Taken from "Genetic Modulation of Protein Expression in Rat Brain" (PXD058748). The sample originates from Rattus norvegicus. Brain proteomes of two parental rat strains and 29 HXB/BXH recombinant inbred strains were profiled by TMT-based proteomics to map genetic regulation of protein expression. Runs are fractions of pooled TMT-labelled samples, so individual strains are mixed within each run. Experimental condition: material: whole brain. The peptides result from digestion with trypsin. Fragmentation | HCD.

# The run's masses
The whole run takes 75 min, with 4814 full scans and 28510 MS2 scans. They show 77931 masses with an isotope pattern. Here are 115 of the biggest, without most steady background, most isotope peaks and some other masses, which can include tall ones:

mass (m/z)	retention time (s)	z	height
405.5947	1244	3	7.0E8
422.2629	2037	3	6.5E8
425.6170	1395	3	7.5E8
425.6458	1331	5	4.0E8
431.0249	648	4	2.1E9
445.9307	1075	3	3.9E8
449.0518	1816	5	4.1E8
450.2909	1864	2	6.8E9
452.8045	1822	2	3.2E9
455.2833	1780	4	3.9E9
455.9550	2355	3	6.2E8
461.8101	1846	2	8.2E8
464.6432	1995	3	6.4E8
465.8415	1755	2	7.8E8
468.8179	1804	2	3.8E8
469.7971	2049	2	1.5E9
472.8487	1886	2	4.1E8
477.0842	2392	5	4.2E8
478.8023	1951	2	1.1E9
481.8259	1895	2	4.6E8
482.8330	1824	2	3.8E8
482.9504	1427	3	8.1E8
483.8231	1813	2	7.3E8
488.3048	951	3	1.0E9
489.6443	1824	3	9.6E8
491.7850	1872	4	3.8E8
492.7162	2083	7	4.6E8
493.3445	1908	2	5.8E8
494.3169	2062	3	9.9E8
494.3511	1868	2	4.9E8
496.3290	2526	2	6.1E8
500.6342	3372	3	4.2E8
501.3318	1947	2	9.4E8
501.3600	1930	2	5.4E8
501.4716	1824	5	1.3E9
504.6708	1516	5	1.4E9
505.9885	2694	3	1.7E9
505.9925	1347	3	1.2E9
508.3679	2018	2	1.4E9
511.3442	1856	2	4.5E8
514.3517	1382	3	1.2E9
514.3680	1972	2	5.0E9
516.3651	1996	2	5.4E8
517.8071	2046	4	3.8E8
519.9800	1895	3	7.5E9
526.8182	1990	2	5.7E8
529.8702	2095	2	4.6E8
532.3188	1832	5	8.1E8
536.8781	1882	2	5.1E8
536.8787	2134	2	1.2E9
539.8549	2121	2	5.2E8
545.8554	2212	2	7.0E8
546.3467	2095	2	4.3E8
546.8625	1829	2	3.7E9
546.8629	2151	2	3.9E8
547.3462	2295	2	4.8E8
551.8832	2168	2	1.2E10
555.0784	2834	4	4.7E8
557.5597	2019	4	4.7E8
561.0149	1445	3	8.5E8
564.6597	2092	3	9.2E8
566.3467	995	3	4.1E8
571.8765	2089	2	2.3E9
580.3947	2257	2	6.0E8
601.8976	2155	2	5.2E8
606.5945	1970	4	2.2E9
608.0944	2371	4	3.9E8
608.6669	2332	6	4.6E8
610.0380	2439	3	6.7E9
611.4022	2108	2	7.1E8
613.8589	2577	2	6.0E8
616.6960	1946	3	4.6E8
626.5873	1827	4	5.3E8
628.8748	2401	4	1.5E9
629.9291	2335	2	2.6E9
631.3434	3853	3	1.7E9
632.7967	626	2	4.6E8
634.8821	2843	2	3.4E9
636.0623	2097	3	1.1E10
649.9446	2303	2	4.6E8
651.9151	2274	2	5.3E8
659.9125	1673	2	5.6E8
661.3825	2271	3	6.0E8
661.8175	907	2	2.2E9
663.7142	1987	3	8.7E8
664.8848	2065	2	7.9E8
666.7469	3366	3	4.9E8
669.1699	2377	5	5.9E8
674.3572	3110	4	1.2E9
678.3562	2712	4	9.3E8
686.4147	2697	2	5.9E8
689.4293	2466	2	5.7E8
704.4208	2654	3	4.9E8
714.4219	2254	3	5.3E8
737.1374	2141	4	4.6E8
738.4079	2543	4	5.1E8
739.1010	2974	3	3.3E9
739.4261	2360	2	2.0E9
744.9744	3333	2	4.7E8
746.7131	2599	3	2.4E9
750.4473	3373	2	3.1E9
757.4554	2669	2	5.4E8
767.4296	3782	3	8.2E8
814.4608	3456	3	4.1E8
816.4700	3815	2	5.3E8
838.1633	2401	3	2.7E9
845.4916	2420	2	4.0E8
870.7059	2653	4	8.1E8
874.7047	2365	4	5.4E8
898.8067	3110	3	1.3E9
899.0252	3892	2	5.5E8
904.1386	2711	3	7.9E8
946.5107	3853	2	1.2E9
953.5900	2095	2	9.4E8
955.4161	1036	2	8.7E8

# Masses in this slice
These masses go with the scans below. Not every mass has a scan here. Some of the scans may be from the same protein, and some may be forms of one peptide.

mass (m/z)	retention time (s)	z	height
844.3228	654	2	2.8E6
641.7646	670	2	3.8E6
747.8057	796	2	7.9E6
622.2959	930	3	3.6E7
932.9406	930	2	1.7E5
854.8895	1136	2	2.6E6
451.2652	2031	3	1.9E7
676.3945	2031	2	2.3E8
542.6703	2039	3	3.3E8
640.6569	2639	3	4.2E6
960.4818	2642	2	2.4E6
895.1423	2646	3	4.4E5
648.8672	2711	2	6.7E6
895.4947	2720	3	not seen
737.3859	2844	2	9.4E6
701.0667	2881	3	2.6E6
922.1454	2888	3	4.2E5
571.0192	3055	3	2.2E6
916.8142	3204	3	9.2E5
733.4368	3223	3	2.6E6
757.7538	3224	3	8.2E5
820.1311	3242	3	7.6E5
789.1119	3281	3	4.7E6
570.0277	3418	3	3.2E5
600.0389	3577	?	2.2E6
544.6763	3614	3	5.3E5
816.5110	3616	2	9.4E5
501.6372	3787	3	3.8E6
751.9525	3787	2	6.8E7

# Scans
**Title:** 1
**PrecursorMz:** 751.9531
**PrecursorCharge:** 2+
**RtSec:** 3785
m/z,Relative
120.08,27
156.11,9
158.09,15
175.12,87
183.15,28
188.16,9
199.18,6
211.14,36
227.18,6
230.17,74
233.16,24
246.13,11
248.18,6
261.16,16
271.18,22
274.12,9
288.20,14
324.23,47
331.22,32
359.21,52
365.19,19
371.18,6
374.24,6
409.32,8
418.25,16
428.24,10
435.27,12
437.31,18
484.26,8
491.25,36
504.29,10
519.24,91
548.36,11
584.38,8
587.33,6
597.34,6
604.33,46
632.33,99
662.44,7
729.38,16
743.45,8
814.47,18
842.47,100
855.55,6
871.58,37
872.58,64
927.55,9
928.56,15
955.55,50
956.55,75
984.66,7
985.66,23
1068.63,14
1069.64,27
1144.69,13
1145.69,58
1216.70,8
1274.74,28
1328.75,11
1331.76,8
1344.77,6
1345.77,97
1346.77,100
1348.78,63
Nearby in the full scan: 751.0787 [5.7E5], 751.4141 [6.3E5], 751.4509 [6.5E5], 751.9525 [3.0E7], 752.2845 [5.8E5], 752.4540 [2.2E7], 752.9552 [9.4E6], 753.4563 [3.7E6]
Possible sequences:
1. [TMT6plex]-EC[Carbamidomethyl]LPLIIFLR (secure, 99%)
Peak labels:
y1 175.12
y2 288.20
y3 435.27
y4 548.36
y7 871.58
y8 984.66
y9 1144.69
b1 359.21
b2 519.24
b3 632.33
b4 729.38
b5 842.47
b6 955.55
b7 1068.63
y1-NH3 158.09
y2-NH3 271.18
y3-NH3 418.25
a2 491.25
a3 604.33
a5 814.47
a6 927.55
internal LP-CO 183.15
internal LI-CO 199.18
internal LP 211.14
internal LI 227.18
internal IF-CO 233.16
internal C[Carbamidomethyl]L-CO 246.13
internal IF 261.16
internal C[Carbamidomethyl]L 274.12
internal LPL 324.23
internal C[Carbamidomethyl]LP 371.18
internal IIF 374.24
internal LPLI 437.31
internal C[Carbamidomethyl]LPL 484.26
internal PLIIF 584.38
immonium F 120.08
whole tag 230.17

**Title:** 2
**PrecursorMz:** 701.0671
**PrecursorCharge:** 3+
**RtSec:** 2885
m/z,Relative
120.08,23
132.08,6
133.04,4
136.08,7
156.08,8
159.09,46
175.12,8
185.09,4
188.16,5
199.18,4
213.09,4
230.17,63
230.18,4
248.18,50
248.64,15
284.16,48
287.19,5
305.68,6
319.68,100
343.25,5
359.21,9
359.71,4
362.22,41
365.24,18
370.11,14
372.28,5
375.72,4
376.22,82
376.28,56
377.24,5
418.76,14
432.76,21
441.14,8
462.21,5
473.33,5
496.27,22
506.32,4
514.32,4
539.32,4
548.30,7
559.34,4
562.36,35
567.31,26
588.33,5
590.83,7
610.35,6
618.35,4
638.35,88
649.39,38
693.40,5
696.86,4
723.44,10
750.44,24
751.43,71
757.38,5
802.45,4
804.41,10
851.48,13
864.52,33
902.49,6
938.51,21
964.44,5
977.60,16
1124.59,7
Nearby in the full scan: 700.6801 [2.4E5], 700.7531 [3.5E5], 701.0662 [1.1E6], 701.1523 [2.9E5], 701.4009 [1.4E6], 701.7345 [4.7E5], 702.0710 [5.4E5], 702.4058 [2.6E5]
Possible sequences:
1. [TMT6plex]-EHAAIILWSTTSWK[TMT6plex] (secure, 99%)
Peak labels:
y1 376.28
y2 562.36
y3 649.39
y4 750.44
y4++ 375.72
y5 851.48
y6 938.51
y7 1124.59
b1 359.21
b2 496.27
b2++ 248.64
b3 567.31
b3++ 284.16
b4 638.35
b4++ 319.68
b5 751.43
b5++ 376.22
b6 864.52
b6++ 432.76
b7 977.60
a3 539.32
a4 610.35
a5 723.44
immonium W 159.09
whole tag 230.17

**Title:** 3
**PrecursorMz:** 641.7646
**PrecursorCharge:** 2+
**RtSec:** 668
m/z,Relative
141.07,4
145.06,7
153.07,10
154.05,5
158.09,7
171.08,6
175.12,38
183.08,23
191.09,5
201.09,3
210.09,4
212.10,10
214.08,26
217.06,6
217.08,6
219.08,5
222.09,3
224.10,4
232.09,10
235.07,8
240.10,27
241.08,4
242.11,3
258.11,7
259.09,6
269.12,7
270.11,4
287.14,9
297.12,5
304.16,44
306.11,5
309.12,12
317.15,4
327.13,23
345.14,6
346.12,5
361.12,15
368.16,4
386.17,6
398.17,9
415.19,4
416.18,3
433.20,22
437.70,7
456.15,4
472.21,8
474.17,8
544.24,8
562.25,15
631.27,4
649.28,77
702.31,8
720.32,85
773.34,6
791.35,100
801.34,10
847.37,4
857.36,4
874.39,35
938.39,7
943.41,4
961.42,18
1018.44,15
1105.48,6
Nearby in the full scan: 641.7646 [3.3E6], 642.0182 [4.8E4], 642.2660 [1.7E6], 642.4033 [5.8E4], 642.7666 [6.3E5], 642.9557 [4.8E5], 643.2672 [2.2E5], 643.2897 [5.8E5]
Possible sequences:
1. [Acetyl]-ASGSM[Oxidation]AASEEER (secure, 99%)
Peak labels:
y1 175.12
y2 304.16
y3 433.20
y4 562.25
y5 649.28
y6 720.32
y7 791.35
y8 938.39
b2 201.09
b3 258.11
b4 345.14
y1-NH3 158.09
y2-NH3 287.14
y3-H2O 415.19
y3-NH3 416.18
y4-H2O 544.24
y5-H2O 631.27
y6-H2O 702.31
y7-H2O 773.34
y8-CH4SO 874.39
y9-CH4SO 961.42
y10-CH4SO 1018.44
y11-CH4SO 1105.48
b2-H2O 183.08
b3-H2O 240.10
b4-H2O 327.13
b5-H2O 474.17
a4 317.15
internal SG 145.06
internal M[Oxidation]A-CO 191.09
internal SGS-H2O 214.08
internal SM[Oxidation]-H2O 217.06
internal SE 217.08
internal M[Oxidation]A 219.08
internal SGS 232.09
internal SM[Oxidation] 235.07
internal EE-H2O 241.08
internal EE 259.09
internal SM[Oxidation]A 306.11
internal SEE 346.12

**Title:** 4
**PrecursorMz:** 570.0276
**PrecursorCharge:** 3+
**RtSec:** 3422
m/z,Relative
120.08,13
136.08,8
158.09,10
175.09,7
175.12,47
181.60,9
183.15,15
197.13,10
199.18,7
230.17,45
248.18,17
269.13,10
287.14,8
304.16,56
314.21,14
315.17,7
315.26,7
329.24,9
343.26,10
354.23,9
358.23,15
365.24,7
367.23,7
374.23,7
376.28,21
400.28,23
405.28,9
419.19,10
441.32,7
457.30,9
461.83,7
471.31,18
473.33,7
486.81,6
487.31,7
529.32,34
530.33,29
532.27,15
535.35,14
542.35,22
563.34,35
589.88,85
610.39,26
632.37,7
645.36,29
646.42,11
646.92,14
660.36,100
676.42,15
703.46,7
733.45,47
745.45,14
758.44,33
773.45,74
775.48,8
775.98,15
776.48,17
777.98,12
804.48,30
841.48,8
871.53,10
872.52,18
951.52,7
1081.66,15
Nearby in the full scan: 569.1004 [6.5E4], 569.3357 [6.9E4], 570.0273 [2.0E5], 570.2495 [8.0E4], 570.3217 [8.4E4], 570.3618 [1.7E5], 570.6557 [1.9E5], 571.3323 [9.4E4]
Possible sequences:
1. [TMT6plex]-QLRPILLDLLER (secure, 99%)
Peak labels:
y1 175.12
y2 304.16
y4 530.33
y5 645.36
y6 758.44
y7 871.53
y9 1081.66
b1 358.23
b2 471.31
b3++ 314.21
b8++ 589.88
b9++ 646.42
y1-NH3 158.09
y2-NH3 287.14
b3-NH3 610.39
b4-NH3++ 354.23
whole tag 230.17
b9++ isotope 646.92

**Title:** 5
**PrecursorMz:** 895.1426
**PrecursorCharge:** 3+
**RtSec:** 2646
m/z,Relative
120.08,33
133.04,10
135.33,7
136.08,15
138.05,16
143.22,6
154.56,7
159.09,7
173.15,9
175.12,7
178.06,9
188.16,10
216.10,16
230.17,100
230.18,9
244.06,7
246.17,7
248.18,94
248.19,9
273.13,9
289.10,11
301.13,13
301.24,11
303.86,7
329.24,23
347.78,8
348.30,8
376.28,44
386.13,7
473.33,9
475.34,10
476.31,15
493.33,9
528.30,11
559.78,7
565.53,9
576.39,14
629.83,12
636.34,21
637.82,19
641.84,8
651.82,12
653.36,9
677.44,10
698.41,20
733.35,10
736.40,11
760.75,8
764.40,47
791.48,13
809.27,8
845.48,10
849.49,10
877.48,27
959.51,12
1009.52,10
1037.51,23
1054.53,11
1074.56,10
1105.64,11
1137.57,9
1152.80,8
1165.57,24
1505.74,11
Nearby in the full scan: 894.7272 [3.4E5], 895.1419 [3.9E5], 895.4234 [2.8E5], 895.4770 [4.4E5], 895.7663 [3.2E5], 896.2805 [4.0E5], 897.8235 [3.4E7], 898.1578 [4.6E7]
Possible sequences:
1. [TMT6plex]-VFC[Carbamidomethyl]QIC[Carbamidomethyl]QHYLTNVNTTVK[TMT6plex] (secure, 99%)
Peak labels:
y1 376.28
y2 475.34
y3 576.39
y4 677.44
y5 791.48
y8 1105.64
b1 329.24
b2 476.31
b3 636.34
b4 764.40
b5 877.48
b6 1037.51
b7 1165.57
b8++ 651.82
b9++ 733.35
a1 301.24
a4 736.40
a5 849.49
a6 1009.52
a7 1137.57
immonium F 120.08
immonium C(cam) 133.04
immonium Y 136.08
whole tag 230.17

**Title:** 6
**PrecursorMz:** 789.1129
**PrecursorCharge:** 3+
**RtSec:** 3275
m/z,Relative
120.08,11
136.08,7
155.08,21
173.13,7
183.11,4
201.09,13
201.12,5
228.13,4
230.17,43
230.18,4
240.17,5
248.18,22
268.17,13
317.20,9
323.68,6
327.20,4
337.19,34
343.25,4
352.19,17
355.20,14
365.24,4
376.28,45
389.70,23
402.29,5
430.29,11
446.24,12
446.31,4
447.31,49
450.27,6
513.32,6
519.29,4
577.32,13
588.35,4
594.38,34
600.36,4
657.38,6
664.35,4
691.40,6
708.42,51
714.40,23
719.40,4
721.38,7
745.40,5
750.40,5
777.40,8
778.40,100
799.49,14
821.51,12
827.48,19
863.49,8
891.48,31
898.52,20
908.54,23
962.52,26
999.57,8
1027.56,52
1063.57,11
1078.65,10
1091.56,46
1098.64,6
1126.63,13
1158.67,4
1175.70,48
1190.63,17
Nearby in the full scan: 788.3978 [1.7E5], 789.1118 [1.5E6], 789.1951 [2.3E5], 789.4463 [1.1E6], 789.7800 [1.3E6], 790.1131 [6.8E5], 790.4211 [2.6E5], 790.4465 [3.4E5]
Possible sequences:
1. [TMT6plex]-SLM[Oxidation]SGGLAEVPGLSINFAK[TMT6plex] (secure, 99%)
Peak labels:
y1 376.28
y2 447.31
y3 594.38
y4 708.42
y5 821.51
y6 908.54
y8 1078.65
y9 1175.70
y9++ 588.35
b1 317.20
b2 430.29
b3 577.32
b4 664.35
b5 721.38
b6 778.40
b7 891.48
b8 962.52
b9 1091.56
b10 1190.63
y4-NH3 691.40
y9-NH3 1158.67
b3-CH4SO 513.32
b4-CH4SO 600.36
b5-CH4SO 657.38
b6-CH4SO 714.40
b7-CH4SO 827.48
b8-CH4SO 898.52
b9-CH4SO 1027.56
b10-CH4SO 1126.63
a2 402.29
a6 750.40
a7 863.49
a9 1063.57
internal PG 155.08
internal LS-CO 173.13
internal LS-H2O 183.11
internal AE 201.09
internal LS 201.12
internal IN 228.13
internal PGL 268.17
internal PGLS 355.20
immonium F 120.08
whole tag 230.17

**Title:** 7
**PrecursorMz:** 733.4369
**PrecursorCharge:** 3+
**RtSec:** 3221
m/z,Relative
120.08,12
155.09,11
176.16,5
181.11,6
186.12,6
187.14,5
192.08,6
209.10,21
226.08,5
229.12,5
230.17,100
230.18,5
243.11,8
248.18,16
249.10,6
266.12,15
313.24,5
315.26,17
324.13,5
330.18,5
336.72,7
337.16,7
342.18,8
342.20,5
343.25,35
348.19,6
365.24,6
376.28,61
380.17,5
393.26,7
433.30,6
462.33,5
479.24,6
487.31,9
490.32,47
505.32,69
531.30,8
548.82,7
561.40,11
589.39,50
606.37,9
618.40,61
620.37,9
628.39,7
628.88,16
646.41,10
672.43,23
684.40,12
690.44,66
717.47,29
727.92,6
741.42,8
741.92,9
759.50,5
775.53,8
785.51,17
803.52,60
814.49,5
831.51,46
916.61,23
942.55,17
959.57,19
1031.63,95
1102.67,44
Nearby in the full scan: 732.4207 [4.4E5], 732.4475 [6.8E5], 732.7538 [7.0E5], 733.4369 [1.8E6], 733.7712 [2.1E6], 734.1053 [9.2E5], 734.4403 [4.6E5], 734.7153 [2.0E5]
Possible sequences:
1. [TMT6plex]-LFVTLLDAHQNVIEK[TMT6plex] (secure, 99%)
Peak labels:
y1 376.28
y2 505.32
y3 618.40
y4 717.47
y5 831.51
y6 959.57
y7++ 548.82
b1 343.25
b2 490.32
b3 589.39
b4 690.44
b5 803.52
b6 916.61
b7 1031.63
b8 1102.67
b9++ 620.37
b10++ 684.40
b11++ 741.42
y2-H2O 487.31
y5-NH3 814.49
y6-NH3 942.55
b4-H2O 672.43
b5-H2O 785.51
a1 315.26
a2 462.33
a3 561.40
a5 775.53
internal AH-CO 181.11
internal AH 209.10
internal LD 229.12
internal QN 243.11
internal HQ 266.12
internal DAH 324.13
internal FVT-H2O 330.18
internal AHQ 337.16
internal QNV 342.18
internal LLD 342.20
internal FVT 348.19
internal HQN 380.17
internal HQNV 479.24
immonium F 120.08
whole tag 230.17
b11++ isotope 741.92

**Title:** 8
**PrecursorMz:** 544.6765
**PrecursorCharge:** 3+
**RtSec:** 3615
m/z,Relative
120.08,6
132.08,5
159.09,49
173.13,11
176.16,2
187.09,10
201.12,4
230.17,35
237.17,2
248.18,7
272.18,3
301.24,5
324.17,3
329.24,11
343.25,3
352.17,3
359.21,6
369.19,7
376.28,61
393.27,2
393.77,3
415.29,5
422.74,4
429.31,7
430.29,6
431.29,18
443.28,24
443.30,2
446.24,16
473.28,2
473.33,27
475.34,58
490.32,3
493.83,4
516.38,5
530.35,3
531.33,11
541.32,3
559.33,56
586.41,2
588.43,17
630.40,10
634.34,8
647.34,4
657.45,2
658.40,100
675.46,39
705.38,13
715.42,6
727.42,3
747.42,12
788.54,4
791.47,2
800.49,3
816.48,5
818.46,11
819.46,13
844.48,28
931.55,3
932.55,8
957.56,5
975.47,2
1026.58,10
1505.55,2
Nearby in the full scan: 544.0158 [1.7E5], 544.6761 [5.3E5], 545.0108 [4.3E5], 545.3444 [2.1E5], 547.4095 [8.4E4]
Possible sequences:
1. [TMT6plex]-ESLVWLSLVK[TMT6plex] (secure, 99%)
Peak labels:
y1 376.28
y2 475.34
y3 588.43
y4 675.46
y5 788.54
b1 359.21
b2 446.24
b3 559.33
b4 658.40
b5 844.48
b6 957.56
y4-H2O 657.45
b3-H2O 541.32
b7-H2O 1026.58
a3 531.33
a4 630.40
a5 816.48
internal SL-CO 173.13
internal SL 201.12
immonium W 159.09
whole tag 230.17

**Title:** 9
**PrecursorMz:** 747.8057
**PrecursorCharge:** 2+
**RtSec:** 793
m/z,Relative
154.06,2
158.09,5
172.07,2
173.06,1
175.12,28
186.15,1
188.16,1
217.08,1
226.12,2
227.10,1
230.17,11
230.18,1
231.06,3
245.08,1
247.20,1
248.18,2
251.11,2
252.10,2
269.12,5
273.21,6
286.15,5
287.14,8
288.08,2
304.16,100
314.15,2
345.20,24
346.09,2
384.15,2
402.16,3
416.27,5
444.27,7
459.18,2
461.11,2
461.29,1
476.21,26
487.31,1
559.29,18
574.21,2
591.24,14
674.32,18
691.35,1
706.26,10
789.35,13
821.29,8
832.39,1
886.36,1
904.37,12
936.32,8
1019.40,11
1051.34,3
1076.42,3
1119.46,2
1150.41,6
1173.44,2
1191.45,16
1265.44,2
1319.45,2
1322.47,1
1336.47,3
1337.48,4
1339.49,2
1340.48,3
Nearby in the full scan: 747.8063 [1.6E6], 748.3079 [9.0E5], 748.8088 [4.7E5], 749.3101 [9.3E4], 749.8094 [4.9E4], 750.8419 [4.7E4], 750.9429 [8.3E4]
Possible sequences:
1. [TMT6plex]-DVDDDDDGDER (secure, 99%)
Peak labels:
y1 175.12
y2 304.16
y4 476.21
y5 591.24
y6 706.26
y7 821.29
y8 936.32
y9 1051.34
y10 1150.41
b1 345.20
b2 444.27
b3 559.29
b4 674.32
b5 789.35
b6 904.37
b7 1019.40
b8 1076.42
b9 1191.45
y1-NH3 158.09
y2-H2O 286.15
y2-NH3 287.14
y3-NH3 402.16
y4-NH3 459.18
y5-NH3 574.21
b6-H2O 886.36
b9-H2O 1173.44
a2 416.27
internal DG 173.06
internal DE-CO 217.08
internal DD 231.06
internal DE 245.08
internal DDG 288.08
internal DDD 346.09
internal DDDD 461.11
whole tag 230.17

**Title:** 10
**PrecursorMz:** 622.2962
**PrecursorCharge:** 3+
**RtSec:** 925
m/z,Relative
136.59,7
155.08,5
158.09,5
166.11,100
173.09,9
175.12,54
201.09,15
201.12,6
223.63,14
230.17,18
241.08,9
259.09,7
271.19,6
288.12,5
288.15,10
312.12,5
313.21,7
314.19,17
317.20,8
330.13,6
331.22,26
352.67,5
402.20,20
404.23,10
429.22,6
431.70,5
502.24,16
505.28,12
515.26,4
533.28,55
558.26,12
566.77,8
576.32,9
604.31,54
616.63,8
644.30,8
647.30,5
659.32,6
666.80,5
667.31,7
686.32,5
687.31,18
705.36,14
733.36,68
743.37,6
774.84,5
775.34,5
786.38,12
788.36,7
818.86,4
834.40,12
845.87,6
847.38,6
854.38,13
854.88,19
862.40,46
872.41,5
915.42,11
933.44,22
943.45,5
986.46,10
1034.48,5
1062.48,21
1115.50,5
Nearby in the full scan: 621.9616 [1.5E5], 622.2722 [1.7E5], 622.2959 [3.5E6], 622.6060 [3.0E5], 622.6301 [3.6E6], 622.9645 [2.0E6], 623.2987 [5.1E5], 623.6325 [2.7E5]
Possible sequences:
1. [TMT6plex]-SSEAEEAEVEEDRR (secure, 99%)
Peak labels:
y1 175.12
y2 331.22
y2++ 166.11
y3++ 223.63
y4++ 288.15
y5++ 352.67
y6++ 402.20
y8++ 502.24
y9++ 566.77
y11++ 666.80
y13++ 774.84
b1 317.20
b2 404.23
b3 533.28
b4 604.31
b5 733.36
b6 862.40
b7 933.44
b8 1062.48
y1-NH3 158.09
y2-H2O 313.21
y2-NH3 314.19
y3-NH3 429.22
y4-NH3 558.26
y5-H2O 686.32
y5-NH3 687.31
y6-NH3 786.38
y8-NH3 986.46
y9-NH3 1115.50
b3-H2O 515.26
b7-H2O 915.42
a3 505.28
a4 576.32
a5 705.36
a6 834.40
a8 1034.48
internal EA-CO 173.09
internal EA 201.09
internal EE-H2O 241.08
internal EE 259.09
internal SEA 288.12
internal EAE-H2O 312.12
internal EAE 330.13
whole tag 230.17
y11++ isotope 667.31
y13++ isotope 775.34

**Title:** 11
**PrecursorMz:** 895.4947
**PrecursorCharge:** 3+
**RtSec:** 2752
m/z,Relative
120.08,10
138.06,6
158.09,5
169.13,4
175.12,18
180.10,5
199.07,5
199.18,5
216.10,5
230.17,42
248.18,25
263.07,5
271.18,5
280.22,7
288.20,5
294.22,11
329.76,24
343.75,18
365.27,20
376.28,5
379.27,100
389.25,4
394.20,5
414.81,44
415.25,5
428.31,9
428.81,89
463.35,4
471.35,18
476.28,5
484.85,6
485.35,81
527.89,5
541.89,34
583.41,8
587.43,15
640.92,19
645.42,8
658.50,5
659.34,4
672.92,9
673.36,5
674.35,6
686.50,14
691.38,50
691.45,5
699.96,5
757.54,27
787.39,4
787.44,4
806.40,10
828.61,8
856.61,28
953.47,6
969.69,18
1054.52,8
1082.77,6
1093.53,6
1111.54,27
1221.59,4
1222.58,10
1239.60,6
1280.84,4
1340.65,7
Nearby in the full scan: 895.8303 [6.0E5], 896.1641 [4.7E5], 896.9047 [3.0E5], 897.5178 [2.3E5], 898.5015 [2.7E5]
Possible sequences:
1. [TMT6plex]-K[TMT6plex]VAVLLM[Oxidation]DTQGTFDSQSTLR (secure, 99%)
Peak labels:
y1 175.12
y2 288.20
y3 389.25
y4 476.28
y6 691.38
y7 806.40
y8 953.47
y9 1054.52
y10 1111.54
y11 1239.60
y12 1340.65
b1 587.43
b1++ 294.22
b2 686.50
b2++ 343.75
b3 757.54
b3++ 379.27
b4 856.61
b4++ 428.81
b5 969.69
b5++ 485.35
b6 1082.77
b6++ 541.89
b8++ 672.92
y1-NH3 158.09
y2-NH3 271.18
y6-H2O 673.36
y6-NH3 674.35
y10-H2O 1093.53
y11-H2O 1221.59
y11-NH3 1222.58
b8-CH4SO 1280.84
a2 658.50
a4 828.61
internal SQ 216.10
internal M[Oxidation]D 263.07
immonium F 120.08
whole tag 230.17

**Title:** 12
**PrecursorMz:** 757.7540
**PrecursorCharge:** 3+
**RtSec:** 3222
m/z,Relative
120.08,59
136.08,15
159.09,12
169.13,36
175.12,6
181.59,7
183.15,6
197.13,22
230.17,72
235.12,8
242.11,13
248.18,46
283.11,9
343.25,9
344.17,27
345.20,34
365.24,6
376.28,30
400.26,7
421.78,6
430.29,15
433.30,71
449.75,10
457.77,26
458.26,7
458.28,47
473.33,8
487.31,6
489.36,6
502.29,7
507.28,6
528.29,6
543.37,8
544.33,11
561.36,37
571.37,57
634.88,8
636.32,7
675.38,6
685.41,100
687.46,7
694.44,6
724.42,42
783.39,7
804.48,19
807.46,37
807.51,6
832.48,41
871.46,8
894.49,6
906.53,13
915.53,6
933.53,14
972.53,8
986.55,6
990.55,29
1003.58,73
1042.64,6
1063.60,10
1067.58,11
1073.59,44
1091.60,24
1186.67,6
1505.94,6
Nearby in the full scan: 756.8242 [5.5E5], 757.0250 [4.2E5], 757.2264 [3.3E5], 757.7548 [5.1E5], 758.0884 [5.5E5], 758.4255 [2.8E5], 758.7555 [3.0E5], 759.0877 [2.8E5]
Possible sequences:
1. [TMT6plex]-DLLNFTGTIPVM[Oxidation]YQGK[TMT6plex] (secure, 99%)
Peak labels:
y1 376.28
y2 433.30
y3 561.36
y4 724.42
y5 871.46
y7 1067.58
b1 345.20
b2 458.28
b3 571.37
b4 685.41
b5 832.48
b6 933.53
b7 990.55
b8 1091.60
y3-NH3 544.33
y5-CH4SO 807.46
y6-CH4SO 906.53
y7-CH4SO 1003.58
b7-H2O 972.53
b8-H2O 1073.59
b9-H2O 1186.67
a2 430.29
a3 543.37
a5 804.48
a8 1063.60
internal PV-CO 169.13
internal PV 197.13
internal PVM[Oxidation] 344.17
immonium F 120.08
immonium Y 136.08
whole tag 230.17

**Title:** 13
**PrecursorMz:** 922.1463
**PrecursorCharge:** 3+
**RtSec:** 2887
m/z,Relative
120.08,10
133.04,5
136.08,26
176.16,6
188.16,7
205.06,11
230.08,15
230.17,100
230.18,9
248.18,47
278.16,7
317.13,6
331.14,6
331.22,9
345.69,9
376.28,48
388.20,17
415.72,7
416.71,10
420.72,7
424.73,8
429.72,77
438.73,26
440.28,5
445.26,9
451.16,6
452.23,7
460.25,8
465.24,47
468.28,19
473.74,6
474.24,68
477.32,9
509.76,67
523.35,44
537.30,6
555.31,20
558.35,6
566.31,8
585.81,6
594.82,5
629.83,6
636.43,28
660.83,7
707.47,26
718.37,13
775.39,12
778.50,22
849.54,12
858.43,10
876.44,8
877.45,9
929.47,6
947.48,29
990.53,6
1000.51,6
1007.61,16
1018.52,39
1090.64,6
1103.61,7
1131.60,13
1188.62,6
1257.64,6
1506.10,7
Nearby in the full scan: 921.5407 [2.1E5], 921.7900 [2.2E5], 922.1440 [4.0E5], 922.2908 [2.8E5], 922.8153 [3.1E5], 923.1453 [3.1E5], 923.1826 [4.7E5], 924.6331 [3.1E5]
Possible sequences:
1. [TMT6plex]-THSYGTAAIGC[Carbamidomethyl]VYM[Oxidation]GTAAALFK[TMT6plex] (secure, 99%)
Peak labels:
y1 376.28
y2 523.35
y3 636.43
y4 707.47
y5 778.50
y6 849.54
y8 1007.61
b1 331.22
b2 468.28
b3 555.31
b3++ 278.16
b4 718.37
b5 775.39
b5++ 388.20
b6 876.44
b6++ 438.73
b7 947.48
b7++ 474.24
b8 1018.52
b8++ 509.76
b9 1131.60
b9++ 566.31
b10 1188.62
b10++ 594.82
y9-CH4SO 1090.64
b3-H2O 537.30
b6-H2O 858.43
b6-H2O++ 429.72
b7-H2O 929.47
b7-H2O++ 465.24
b8-H2O 1000.51
b10-H2O++ 585.81
a2 440.28
a8 990.53
a9 1103.61
internal M[Oxidation]G 205.06
internal GC[Carbamidomethyl]V 317.13
internal IGC[Carbamidomethyl] 331.14
immonium F 120.08
immonium C(cam) 133.04
immonium Y 136.08
whole tag 230.17
b6 isotope 877.45

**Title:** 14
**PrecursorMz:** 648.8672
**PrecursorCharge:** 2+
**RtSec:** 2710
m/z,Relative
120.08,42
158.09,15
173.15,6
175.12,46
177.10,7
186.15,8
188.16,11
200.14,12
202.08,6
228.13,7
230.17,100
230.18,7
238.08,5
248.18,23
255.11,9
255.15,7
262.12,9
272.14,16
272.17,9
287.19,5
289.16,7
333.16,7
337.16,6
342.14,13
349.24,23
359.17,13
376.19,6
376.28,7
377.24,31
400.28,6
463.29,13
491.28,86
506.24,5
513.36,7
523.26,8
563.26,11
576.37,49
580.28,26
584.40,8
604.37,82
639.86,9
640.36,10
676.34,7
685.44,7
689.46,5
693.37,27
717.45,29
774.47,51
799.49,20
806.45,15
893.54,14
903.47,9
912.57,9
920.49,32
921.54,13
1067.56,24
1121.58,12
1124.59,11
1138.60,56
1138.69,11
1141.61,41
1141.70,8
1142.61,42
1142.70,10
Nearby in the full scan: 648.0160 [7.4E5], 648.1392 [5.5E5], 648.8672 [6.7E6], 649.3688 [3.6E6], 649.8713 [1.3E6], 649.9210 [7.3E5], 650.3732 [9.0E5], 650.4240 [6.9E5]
Possible sequences:
1. [TMT6plex]-FNIIGFSNR (secure, 99%)
Peak labels:
y1 175.12
y2 289.16
y3 376.19
y4 523.26
y5 580.28
y6 693.37
y7 806.45
y8 920.49
b1 377.24
b2 491.28
b3 604.37
b4 717.45
b5 774.47
b6 921.54
y1-NH3 158.09
y2-NH3 272.14
y3-NH3 359.17
y4-NH3 506.24
y5-NH3 563.26
y6-NH3 676.34
y8-NH3 903.47
a1 349.24
a2 463.29
a3 576.37
a4 689.46
a6 893.54
p-H2O++ 639.86
p-NH3++ 640.36
internal NI-CO 200.14
internal SN 202.08
internal NI 228.13
immonium F 120.08
whole tag 230.17

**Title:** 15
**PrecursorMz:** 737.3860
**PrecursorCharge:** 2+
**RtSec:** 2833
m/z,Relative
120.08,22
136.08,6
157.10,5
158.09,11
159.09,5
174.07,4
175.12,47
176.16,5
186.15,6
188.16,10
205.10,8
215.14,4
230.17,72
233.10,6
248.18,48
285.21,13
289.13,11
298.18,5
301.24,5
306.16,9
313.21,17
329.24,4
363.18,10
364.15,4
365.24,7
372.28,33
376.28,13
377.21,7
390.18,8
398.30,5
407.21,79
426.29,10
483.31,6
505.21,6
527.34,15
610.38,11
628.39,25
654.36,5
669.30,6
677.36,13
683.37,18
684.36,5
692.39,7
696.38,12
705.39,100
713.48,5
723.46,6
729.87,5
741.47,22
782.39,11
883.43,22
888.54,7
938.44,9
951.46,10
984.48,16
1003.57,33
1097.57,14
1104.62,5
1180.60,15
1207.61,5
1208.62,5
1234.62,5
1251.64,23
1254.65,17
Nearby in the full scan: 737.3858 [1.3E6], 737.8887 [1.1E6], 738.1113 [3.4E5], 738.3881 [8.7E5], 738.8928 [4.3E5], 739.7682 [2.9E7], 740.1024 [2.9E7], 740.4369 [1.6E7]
Possible sequences:
1. [TMT6plex]-M[Oxidation]ITTLFDTMR (secure, 99%)
Peak labels:
y1 175.12
y2 306.16
y3 407.21
y5 669.30
y6 782.39
y7 883.43
y8 984.48
y9 1097.57
b1 377.21
b4 692.39
y1-NH3 158.09
y2-NH3 289.13
y3-NH3 390.18
y4-NH3 505.21
b2-CH4SO 426.29
b3-CH4SO 527.34
b4-CH4SO 628.39
b5-CH4SO 741.47
b6-CH4SO 888.54
b7-CH4SO 1003.57
b8-CH4SO 1104.62
p-CH4SO++ 705.39
internal FDT 364.15
immonium F 120.08
whole tag 230.17

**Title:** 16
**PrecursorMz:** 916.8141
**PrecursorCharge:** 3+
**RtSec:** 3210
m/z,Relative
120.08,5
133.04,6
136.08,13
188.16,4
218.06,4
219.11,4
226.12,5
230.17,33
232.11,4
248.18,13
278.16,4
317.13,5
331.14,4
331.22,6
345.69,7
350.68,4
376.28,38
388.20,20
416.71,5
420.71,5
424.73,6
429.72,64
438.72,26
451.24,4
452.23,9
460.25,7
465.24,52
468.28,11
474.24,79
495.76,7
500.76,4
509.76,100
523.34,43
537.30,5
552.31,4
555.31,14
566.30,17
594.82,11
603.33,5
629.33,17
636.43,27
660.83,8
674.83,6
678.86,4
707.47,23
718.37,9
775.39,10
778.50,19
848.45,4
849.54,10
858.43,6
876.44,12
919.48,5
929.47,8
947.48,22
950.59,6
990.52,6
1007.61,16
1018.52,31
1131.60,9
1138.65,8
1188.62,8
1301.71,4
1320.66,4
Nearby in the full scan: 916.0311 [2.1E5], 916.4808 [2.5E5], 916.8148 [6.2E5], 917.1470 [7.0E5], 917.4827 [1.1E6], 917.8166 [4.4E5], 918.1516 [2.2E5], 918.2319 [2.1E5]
Compared with scan 13, the neutral mass is about 16.00 Da lighter. The peaks in common include scan 13's b10++, y1, y2, y3, y4, y5, y6 and y8.
Possible sequences:
1. [TMT6plex]-THSYGTAAIGC[Carbamidomethyl]VYMGTAAALFK[TMT6plex] (secure, 99%)
Peak labels:
y1 376.28
y2 523.34
y3 636.43
y4 707.47
y5 778.50
y6 849.54
y7 950.59
y8 1007.61
y9 1138.65
y10 1301.71
b1 331.22
b2 468.28
b3 555.31
b3++ 278.16
b4 718.37
b5 775.39
b5++ 388.20
b6 876.44
b6++ 438.72
b7 947.48
b7++ 474.24
b8 1018.52
b8++ 509.76
b9 1131.60
b9++ 566.30
b10 1188.62
b10++ 594.82
b11++ 674.83
b3-H2O 537.30
b4-H2O++ 350.68
b6-H2O 858.43
b6-H2O++ 429.72
b7-H2O 929.47
b7-H2O++ 465.24
b8-H2O++ 500.76
a6 848.45
a7 919.48
a8 990.52
internal GC[Carbamidomethyl] 218.06
internal GC[Carbamidomethyl]V 317.13
internal IGC[Carbamidomethyl] 331.14
immonium F 120.08
immonium C(cam) 133.04
immonium Y 136.08
whole tag 230.17

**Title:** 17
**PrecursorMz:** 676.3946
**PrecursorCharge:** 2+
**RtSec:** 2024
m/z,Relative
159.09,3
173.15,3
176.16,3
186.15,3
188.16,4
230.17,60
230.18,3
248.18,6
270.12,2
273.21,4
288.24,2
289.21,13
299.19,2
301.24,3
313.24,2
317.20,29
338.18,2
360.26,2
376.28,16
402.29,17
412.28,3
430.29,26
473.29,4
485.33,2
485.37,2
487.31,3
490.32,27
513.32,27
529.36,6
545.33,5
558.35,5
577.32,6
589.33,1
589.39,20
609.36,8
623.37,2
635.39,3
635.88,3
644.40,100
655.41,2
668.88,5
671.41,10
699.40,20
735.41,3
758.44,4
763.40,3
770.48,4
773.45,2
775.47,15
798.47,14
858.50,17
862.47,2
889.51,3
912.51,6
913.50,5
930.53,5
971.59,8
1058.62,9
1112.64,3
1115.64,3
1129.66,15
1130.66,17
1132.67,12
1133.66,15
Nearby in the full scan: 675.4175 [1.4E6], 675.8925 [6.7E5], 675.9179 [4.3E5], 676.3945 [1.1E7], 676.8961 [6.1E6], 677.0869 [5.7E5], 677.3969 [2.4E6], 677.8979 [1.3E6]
Possible sequences:
1. [TMT6plex]-SLM[Oxidation]WVNK[TMT6plex] (secure, 99%)
Peak labels:
y1 376.28
y2 490.32
y3 589.39
y4 775.47
b1 317.20
b2 430.29
b3 577.32
b4 763.40
b5 862.47
y2-NH3 473.29
y4-NH3 758.44
y5-CH4SO 858.50
y6-CH4SO 971.59
b2-H2O 412.28
b3-CH4SO 513.32
b4-CH4SO 699.40
b5-CH4SO 798.47
b6-CH4SO 912.51
a1 289.21
a2 402.29
a4 735.41
p-CH4SO++ 644.40
immonium W 159.09
whole tag 230.17

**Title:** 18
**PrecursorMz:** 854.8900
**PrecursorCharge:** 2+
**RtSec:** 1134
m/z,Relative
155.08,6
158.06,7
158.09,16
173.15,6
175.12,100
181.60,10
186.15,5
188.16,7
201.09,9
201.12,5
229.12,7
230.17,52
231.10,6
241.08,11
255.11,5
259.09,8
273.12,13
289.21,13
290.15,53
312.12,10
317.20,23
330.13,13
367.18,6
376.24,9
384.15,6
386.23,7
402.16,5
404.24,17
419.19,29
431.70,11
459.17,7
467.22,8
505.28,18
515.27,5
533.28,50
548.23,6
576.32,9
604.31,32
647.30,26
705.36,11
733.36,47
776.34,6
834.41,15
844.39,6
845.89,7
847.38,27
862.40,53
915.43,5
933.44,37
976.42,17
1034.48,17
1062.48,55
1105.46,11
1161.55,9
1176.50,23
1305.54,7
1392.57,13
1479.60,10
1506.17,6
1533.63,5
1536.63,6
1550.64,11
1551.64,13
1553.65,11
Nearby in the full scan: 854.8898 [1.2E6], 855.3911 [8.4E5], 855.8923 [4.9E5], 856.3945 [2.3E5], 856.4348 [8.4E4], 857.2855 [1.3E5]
Against scan 10, this peptide measures about 156.10 Da lighter. The peaks in common include scan 10's b2, b3, b4, b5, b6, b7, b8 and y1.
Possible sequences:
1. [TMT6plex]-SSEAEEAEVEEDR (secure, 99%)
Peak labels:
y1 175.12
y2 290.15
y3 419.19
y4 548.23
y5 647.30
y6 776.34
y7 847.38
y8 976.42
y9 1105.46
y10 1176.50
y11 1305.54
y12 1392.57
b1 317.20
b2 404.24
b3 533.28
b4 604.31
b5 733.36
b6 862.40
b7 933.44
b8 1062.48
b9 1161.55
y1-NH3 158.09
y2-NH3 273.12
y3-NH3 402.16
b2-H2O 386.23
b3-H2O 515.27
b6-H2O 844.39
b7-H2O 915.43
a1 289.21
a2 376.24
a3 505.28
a4 576.32
a5 705.36
a6 834.41
a8 1034.48
p-H2O++ 845.89
internal EA 201.09
internal EV-CO 201.12
internal EV 229.12
internal EE-CO 231.10
internal EE-H2O 241.08
internal EE 259.09
internal EAE-H2O 312.12
internal EAE 330.13
internal EAEE 459.17
whole tag 230.17

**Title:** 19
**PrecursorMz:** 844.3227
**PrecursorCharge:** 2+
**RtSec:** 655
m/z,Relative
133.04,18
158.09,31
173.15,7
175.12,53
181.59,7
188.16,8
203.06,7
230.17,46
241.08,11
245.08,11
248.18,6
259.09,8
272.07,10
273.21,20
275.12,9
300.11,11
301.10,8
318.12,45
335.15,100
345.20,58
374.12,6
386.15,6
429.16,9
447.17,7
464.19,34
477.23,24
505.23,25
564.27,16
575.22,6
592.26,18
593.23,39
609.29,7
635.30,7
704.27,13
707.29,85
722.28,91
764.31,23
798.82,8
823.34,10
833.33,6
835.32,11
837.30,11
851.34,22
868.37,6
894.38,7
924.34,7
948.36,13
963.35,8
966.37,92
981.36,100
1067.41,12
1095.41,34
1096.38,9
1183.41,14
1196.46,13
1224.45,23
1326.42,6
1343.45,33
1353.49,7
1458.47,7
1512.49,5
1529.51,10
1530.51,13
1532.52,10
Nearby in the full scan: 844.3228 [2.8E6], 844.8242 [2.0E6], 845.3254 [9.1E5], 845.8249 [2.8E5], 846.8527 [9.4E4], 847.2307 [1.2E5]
Possible sequences:
1. [TMT6plex]-DC[Carbamidomethyl]SDGSDEEEC[Carbamidomethyl]R (secure, 99%)
Peak labels:
y1 175.12
y2 335.15
y3 464.19
y4 593.23
y5 722.28
y6 837.30
y7 924.34
y8 981.36
y9 1096.38
y10 1183.41
y11 1343.45
b1 345.20
b2 505.23
b3 592.26
b4 707.29
b5 764.31
b6 851.34
b7 966.37
b8 1095.41
b9 1224.45
b10 1353.49
y1-NH3 158.09
y2-NH3 318.12
y3-NH3 447.17
y4-H2O 575.22
y5-H2O 704.27
y8-H2O 963.35
y11-NH3 1326.42
b6-H2O 833.33
b7-H2O 948.36
a2 477.23
a3 564.27
a6 823.34
a8 1067.41
a9 1196.46
p-H2O++ 835.32
internal EE-H2O 241.08
internal DE 245.08
internal EE 259.09
internal DEE 374.12
immonium C(cam) 133.04
whole tag 230.17

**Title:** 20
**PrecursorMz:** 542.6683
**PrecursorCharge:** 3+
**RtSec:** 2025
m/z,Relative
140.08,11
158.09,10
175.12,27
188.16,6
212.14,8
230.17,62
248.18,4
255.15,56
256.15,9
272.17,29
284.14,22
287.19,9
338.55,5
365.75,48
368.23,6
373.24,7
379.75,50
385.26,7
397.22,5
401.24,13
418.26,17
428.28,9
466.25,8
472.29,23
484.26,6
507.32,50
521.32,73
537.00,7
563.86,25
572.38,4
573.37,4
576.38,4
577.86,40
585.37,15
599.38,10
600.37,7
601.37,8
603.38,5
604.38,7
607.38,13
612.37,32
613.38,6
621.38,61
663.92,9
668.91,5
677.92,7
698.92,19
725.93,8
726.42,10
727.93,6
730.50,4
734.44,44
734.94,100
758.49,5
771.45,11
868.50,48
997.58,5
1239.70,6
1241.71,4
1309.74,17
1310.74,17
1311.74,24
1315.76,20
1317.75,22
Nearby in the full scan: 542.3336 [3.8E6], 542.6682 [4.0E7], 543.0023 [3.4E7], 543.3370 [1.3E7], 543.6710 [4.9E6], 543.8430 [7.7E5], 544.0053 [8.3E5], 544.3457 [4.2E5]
Possible sequences:
1. [TMT6plex]-GNK[TMT6plex]PWISLPR (secure, 99%)
Peak labels:
y1 175.12
y2 272.17
y3 385.26
y4 472.29
y5 585.37
y6 771.45
y7 868.50
y8++ 613.38
b1 287.19
b2 401.24
b3 758.49
b3++ 379.75
b4++ 428.28
b5++ 521.32
b6++ 577.86
b7++ 621.38
b8++ 677.92
y1-NH3 158.09
y2-NH3 255.15
y3-NH3 368.23
y8-H2O++ 604.38
b7-H2O++ 612.37
b8-H2O++ 668.91
a2 373.24
a3 730.50
p-NH3+++ 537.00
internal PW-CO 256.15
internal PW 284.14
internal PWI 397.22
internal PWIS 484.26
whole tag 230.17

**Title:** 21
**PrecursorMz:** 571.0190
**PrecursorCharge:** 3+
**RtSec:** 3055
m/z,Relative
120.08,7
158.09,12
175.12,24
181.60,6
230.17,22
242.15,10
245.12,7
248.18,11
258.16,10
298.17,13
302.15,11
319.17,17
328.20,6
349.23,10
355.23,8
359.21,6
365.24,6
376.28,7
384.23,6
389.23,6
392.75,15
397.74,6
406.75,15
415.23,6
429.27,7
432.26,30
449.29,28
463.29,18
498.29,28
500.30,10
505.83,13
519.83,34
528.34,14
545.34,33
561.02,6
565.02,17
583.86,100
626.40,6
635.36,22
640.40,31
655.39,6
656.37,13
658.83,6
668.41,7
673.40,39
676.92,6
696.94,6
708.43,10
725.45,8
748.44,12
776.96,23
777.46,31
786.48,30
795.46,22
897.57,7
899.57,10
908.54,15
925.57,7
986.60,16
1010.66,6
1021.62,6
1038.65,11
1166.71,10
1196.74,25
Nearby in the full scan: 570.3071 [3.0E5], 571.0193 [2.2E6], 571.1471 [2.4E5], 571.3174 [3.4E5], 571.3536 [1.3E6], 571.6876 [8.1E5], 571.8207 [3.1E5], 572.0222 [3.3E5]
Possible sequences:
1. [TMT6plex]-ERPLSLLQLLGSR (secure, 99%)
Peak labels:
y1 175.12
y3 319.17
y4 432.26
y5 545.34
y6 673.40
y7 786.48
y8 899.57
y9 986.60
y11 1196.74
y12++ 676.92
b1 359.21
b2++ 258.16
b4 725.45
b5++ 406.75
b6 925.57
b6++ 463.29
b7 1038.65
b7++ 519.83
b8 1166.71
b8++ 583.86
b9++ 640.40
b10++ 696.94
y1-NH3 158.09
y2-NH3 245.12
y3-NH3 302.15
y4-NH3 415.23
y6-H2O 655.39
y6-NH3 656.37
y6-H2O++ 328.20
y12-NH3++ 668.41
b2-NH3 498.29
b3-NH3++ 298.17
b4-NH3 708.43
b5-NH3 795.46
b5-H2O++ 397.74
b6-NH3 908.54
b7-NH3 1021.62
a6 897.57
a7 1010.66
p-H2O+++ 565.02
internal LQ 242.15
internal LLQ 355.23
whole tag 230.17

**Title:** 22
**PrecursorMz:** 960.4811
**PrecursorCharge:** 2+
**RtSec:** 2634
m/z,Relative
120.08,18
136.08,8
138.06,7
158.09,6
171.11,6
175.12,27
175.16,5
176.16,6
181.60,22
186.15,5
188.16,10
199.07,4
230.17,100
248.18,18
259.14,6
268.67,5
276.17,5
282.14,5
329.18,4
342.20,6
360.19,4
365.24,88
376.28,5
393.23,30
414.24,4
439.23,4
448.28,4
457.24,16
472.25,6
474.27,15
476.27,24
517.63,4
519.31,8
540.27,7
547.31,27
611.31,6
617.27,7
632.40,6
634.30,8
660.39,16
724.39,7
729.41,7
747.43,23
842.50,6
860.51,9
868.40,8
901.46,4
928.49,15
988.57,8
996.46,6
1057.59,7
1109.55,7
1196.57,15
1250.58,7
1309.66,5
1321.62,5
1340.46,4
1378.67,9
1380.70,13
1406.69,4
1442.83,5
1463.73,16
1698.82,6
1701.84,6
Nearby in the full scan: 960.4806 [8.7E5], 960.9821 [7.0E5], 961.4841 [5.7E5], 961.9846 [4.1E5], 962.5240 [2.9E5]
Possible sequences:
1. [TMT6plex]-YM[Oxidation]ALSLQSFC[Carbamidomethyl]PTTR (secure, 99%)
Peak labels:
y1 175.12
y2 276.17
y4 474.27
y5 634.30
y7 868.40
y8 996.46
y9 1109.55
y10 1196.57
y11 1309.66
y12 1380.70
b1 393.23
b2 540.27
b3 611.31
b4 724.39
y1-NH3 158.09
y2-NH3 259.14
y3-NH3 360.19
y4-NH3 457.24
y5-NH3 617.27
y13-CH4SO 1463.73
b2-CH4SO 476.27
b3-CH4SO 547.31
b4-CH4SO 660.39
b5-CH4SO 747.43
b6-CH4SO 860.51
b7-CH4SO 988.57
a1 365.24
p-CH4SO++ 928.49
internal SLQ 329.18
immonium F 120.08
immonium Y 136.08
whole tag 230.17

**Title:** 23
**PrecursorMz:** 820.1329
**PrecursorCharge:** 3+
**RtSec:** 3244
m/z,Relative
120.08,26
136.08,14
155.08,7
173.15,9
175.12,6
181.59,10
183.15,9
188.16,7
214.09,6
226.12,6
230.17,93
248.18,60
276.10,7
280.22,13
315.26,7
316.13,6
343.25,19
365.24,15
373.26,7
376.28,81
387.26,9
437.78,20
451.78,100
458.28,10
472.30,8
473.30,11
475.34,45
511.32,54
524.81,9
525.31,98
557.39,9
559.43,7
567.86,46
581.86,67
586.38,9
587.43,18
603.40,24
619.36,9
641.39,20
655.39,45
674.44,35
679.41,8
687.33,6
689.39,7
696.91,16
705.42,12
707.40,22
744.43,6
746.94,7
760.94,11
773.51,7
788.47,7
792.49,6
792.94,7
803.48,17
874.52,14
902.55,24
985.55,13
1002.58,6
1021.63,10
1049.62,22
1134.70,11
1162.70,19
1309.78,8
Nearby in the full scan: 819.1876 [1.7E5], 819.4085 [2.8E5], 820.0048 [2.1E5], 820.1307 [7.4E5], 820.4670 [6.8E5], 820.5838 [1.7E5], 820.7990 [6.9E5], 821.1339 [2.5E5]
Possible sequences:
1. [TMT6plex]-K[TMT6plex]WEFIFM[Oxidation]QAEAQVK[TMT6plex] (secure, 99%)
Peak labels:
y1 376.28
y2 475.34
y3 603.40
y4 674.44
y5 803.48
y6 874.52
y7 1002.58
b1 587.43
b2 773.51
b2++ 387.26
b3 902.55
b3++ 451.78
b4 1049.62
b4++ 525.31
b5 1162.70
b5++ 581.86
b6 1309.78
b6++ 655.39
b8++ 792.94
y3-NH3 586.38
y7-NH3 985.55
a1 559.43
a4 1021.63
a5 1134.70
internal M[Oxidation]Q 276.10
internal WE 316.13
immonium F 120.08
whole tag 230.17

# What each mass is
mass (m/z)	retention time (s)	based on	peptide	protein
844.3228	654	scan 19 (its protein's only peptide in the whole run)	[TMT6plex]-DC[Carbamidomethyl]SDGSDEEEC[Carbamidomethyl]R	Cd320 (rests on one peptide)
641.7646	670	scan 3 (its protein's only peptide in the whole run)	[Acetyl]-ASGSM[Oxidation]AASEEER	Prkar1a (rests on one peptide)
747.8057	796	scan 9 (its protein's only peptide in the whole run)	[TMT6plex]-DVDDDDDGDER	Abcf1 (rests on one peptide)
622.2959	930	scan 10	[TMT6plex]-SSEAEEAEVEEDRR	Supt5h
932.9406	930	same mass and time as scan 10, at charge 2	[TMT6plex]-SSEAEEAEVEEDRR	Supt5h
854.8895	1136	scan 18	[TMT6plex]-SSEAEEAEVEEDR	Supt5h
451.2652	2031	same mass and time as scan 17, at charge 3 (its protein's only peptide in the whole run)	[TMT6plex]-SLM[Oxidation]WVNK[TMT6plex]	Cnrip1 (rests on one peptide)
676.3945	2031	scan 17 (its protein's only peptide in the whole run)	[TMT6plex]-SLM[Oxidation]WVNK[TMT6plex]	Cnrip1 (rests on one peptide)
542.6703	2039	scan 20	[TMT6plex]-GNK[TMT6plex]PWISLPR	Rps4x
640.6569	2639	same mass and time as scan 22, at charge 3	[TMT6plex]-YM[Oxidation]ALSLQSFC[Carbamidomethyl]PTTR	Ampd2
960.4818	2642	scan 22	[TMT6plex]-YM[Oxidation]ALSLQSFC[Carbamidomethyl]PTTR	Ampd2
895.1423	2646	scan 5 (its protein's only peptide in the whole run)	[TMT6plex]-VFC[Carbamidomethyl]QIC[Carbamidomethyl]QHYLTNVNTTVK[TMT6plex]	Stag2 (rests on one peptide)
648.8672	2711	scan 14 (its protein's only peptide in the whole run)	[TMT6plex]-FNIIGFSNR	Itih5 (rests on one peptide)
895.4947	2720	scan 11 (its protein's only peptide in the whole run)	[TMT6plex]-K[TMT6plex]VAVLLM[Oxidation]DTQGTFDSQSTLR	Atl1 (rests on one peptide)
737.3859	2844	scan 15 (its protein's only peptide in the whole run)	[TMT6plex]-M[Oxidation]ITTLFDTMR	Grid2 (rests on one peptide)
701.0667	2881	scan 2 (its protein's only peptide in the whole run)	[TMT6plex]-EHAAIILWSTTSWK[TMT6plex]	Elp2 (rests on one peptide)
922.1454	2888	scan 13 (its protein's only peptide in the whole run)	[TMT6plex]-THSYGTAAIGC[Carbamidomethyl]VYM[Oxidation]GTAAALFK[TMT6plex]	Ndufa11 (rests on one peptide)
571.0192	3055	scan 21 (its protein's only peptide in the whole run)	[TMT6plex]-ERPLSLLQLLGSR	Slc2a4 (rests on one peptide)
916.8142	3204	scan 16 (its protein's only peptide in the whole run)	[TMT6plex]-THSYGTAAIGC[Carbamidomethyl]VYMGTAAALFK[TMT6plex]	Ndufa11 (rests on one peptide)
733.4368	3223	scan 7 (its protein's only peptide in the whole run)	[TMT6plex]-LFVTLLDAHQNVIEK[TMT6plex]	F-box protein 27 (A0ABK0LC94) (rests on one peptide)
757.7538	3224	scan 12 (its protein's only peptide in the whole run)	[TMT6plex]-DLLNFTGTIPVM[Oxidation]YQGK[TMT6plex]	Uevld (rests on one peptide)
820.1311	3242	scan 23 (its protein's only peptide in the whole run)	[TMT6plex]-K[TMT6plex]WEFIFM[Oxidation]QAEAQVK[TMT6plex]	Rgs6 (rests on one peptide)
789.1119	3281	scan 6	[TMT6plex]-SLM[Oxidation]SGGLAEVPGLSINFAK[TMT6plex]	Hsd17b4
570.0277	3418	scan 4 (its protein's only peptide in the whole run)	[TMT6plex]-QLRPILLDLLER	Mdn1 (rests on one peptide)
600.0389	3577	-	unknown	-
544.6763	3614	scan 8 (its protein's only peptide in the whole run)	[TMT6plex]-ESLVWLSLVK[TMT6plex]	Dera (rests on one peptide)
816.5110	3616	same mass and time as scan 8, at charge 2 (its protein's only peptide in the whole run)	[TMT6plex]-ESLVWLSLVK[TMT6plex]	Dera (rests on one peptide)
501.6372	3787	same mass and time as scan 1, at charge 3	[TMT6plex]-EC[Carbamidomethyl]LPLIIFLR	Rps4x
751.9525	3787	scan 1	[TMT6plex]-EC[Carbamidomethyl]LPLIIFLR	Rps4x

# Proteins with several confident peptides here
- Scans 1 and 20: 2 peptides of Small ribosomal subunit protein eS4 (Rps4x, P62703). These scans cover residues 40-49 and 231-240 of its 263 residues.
- Scans 10 and 18: 2 peptides of Transcription elongation factor SPT5 (Supt5h, A0A8I5ZR84). These scans cover residues 18-31 of its 1163 residues.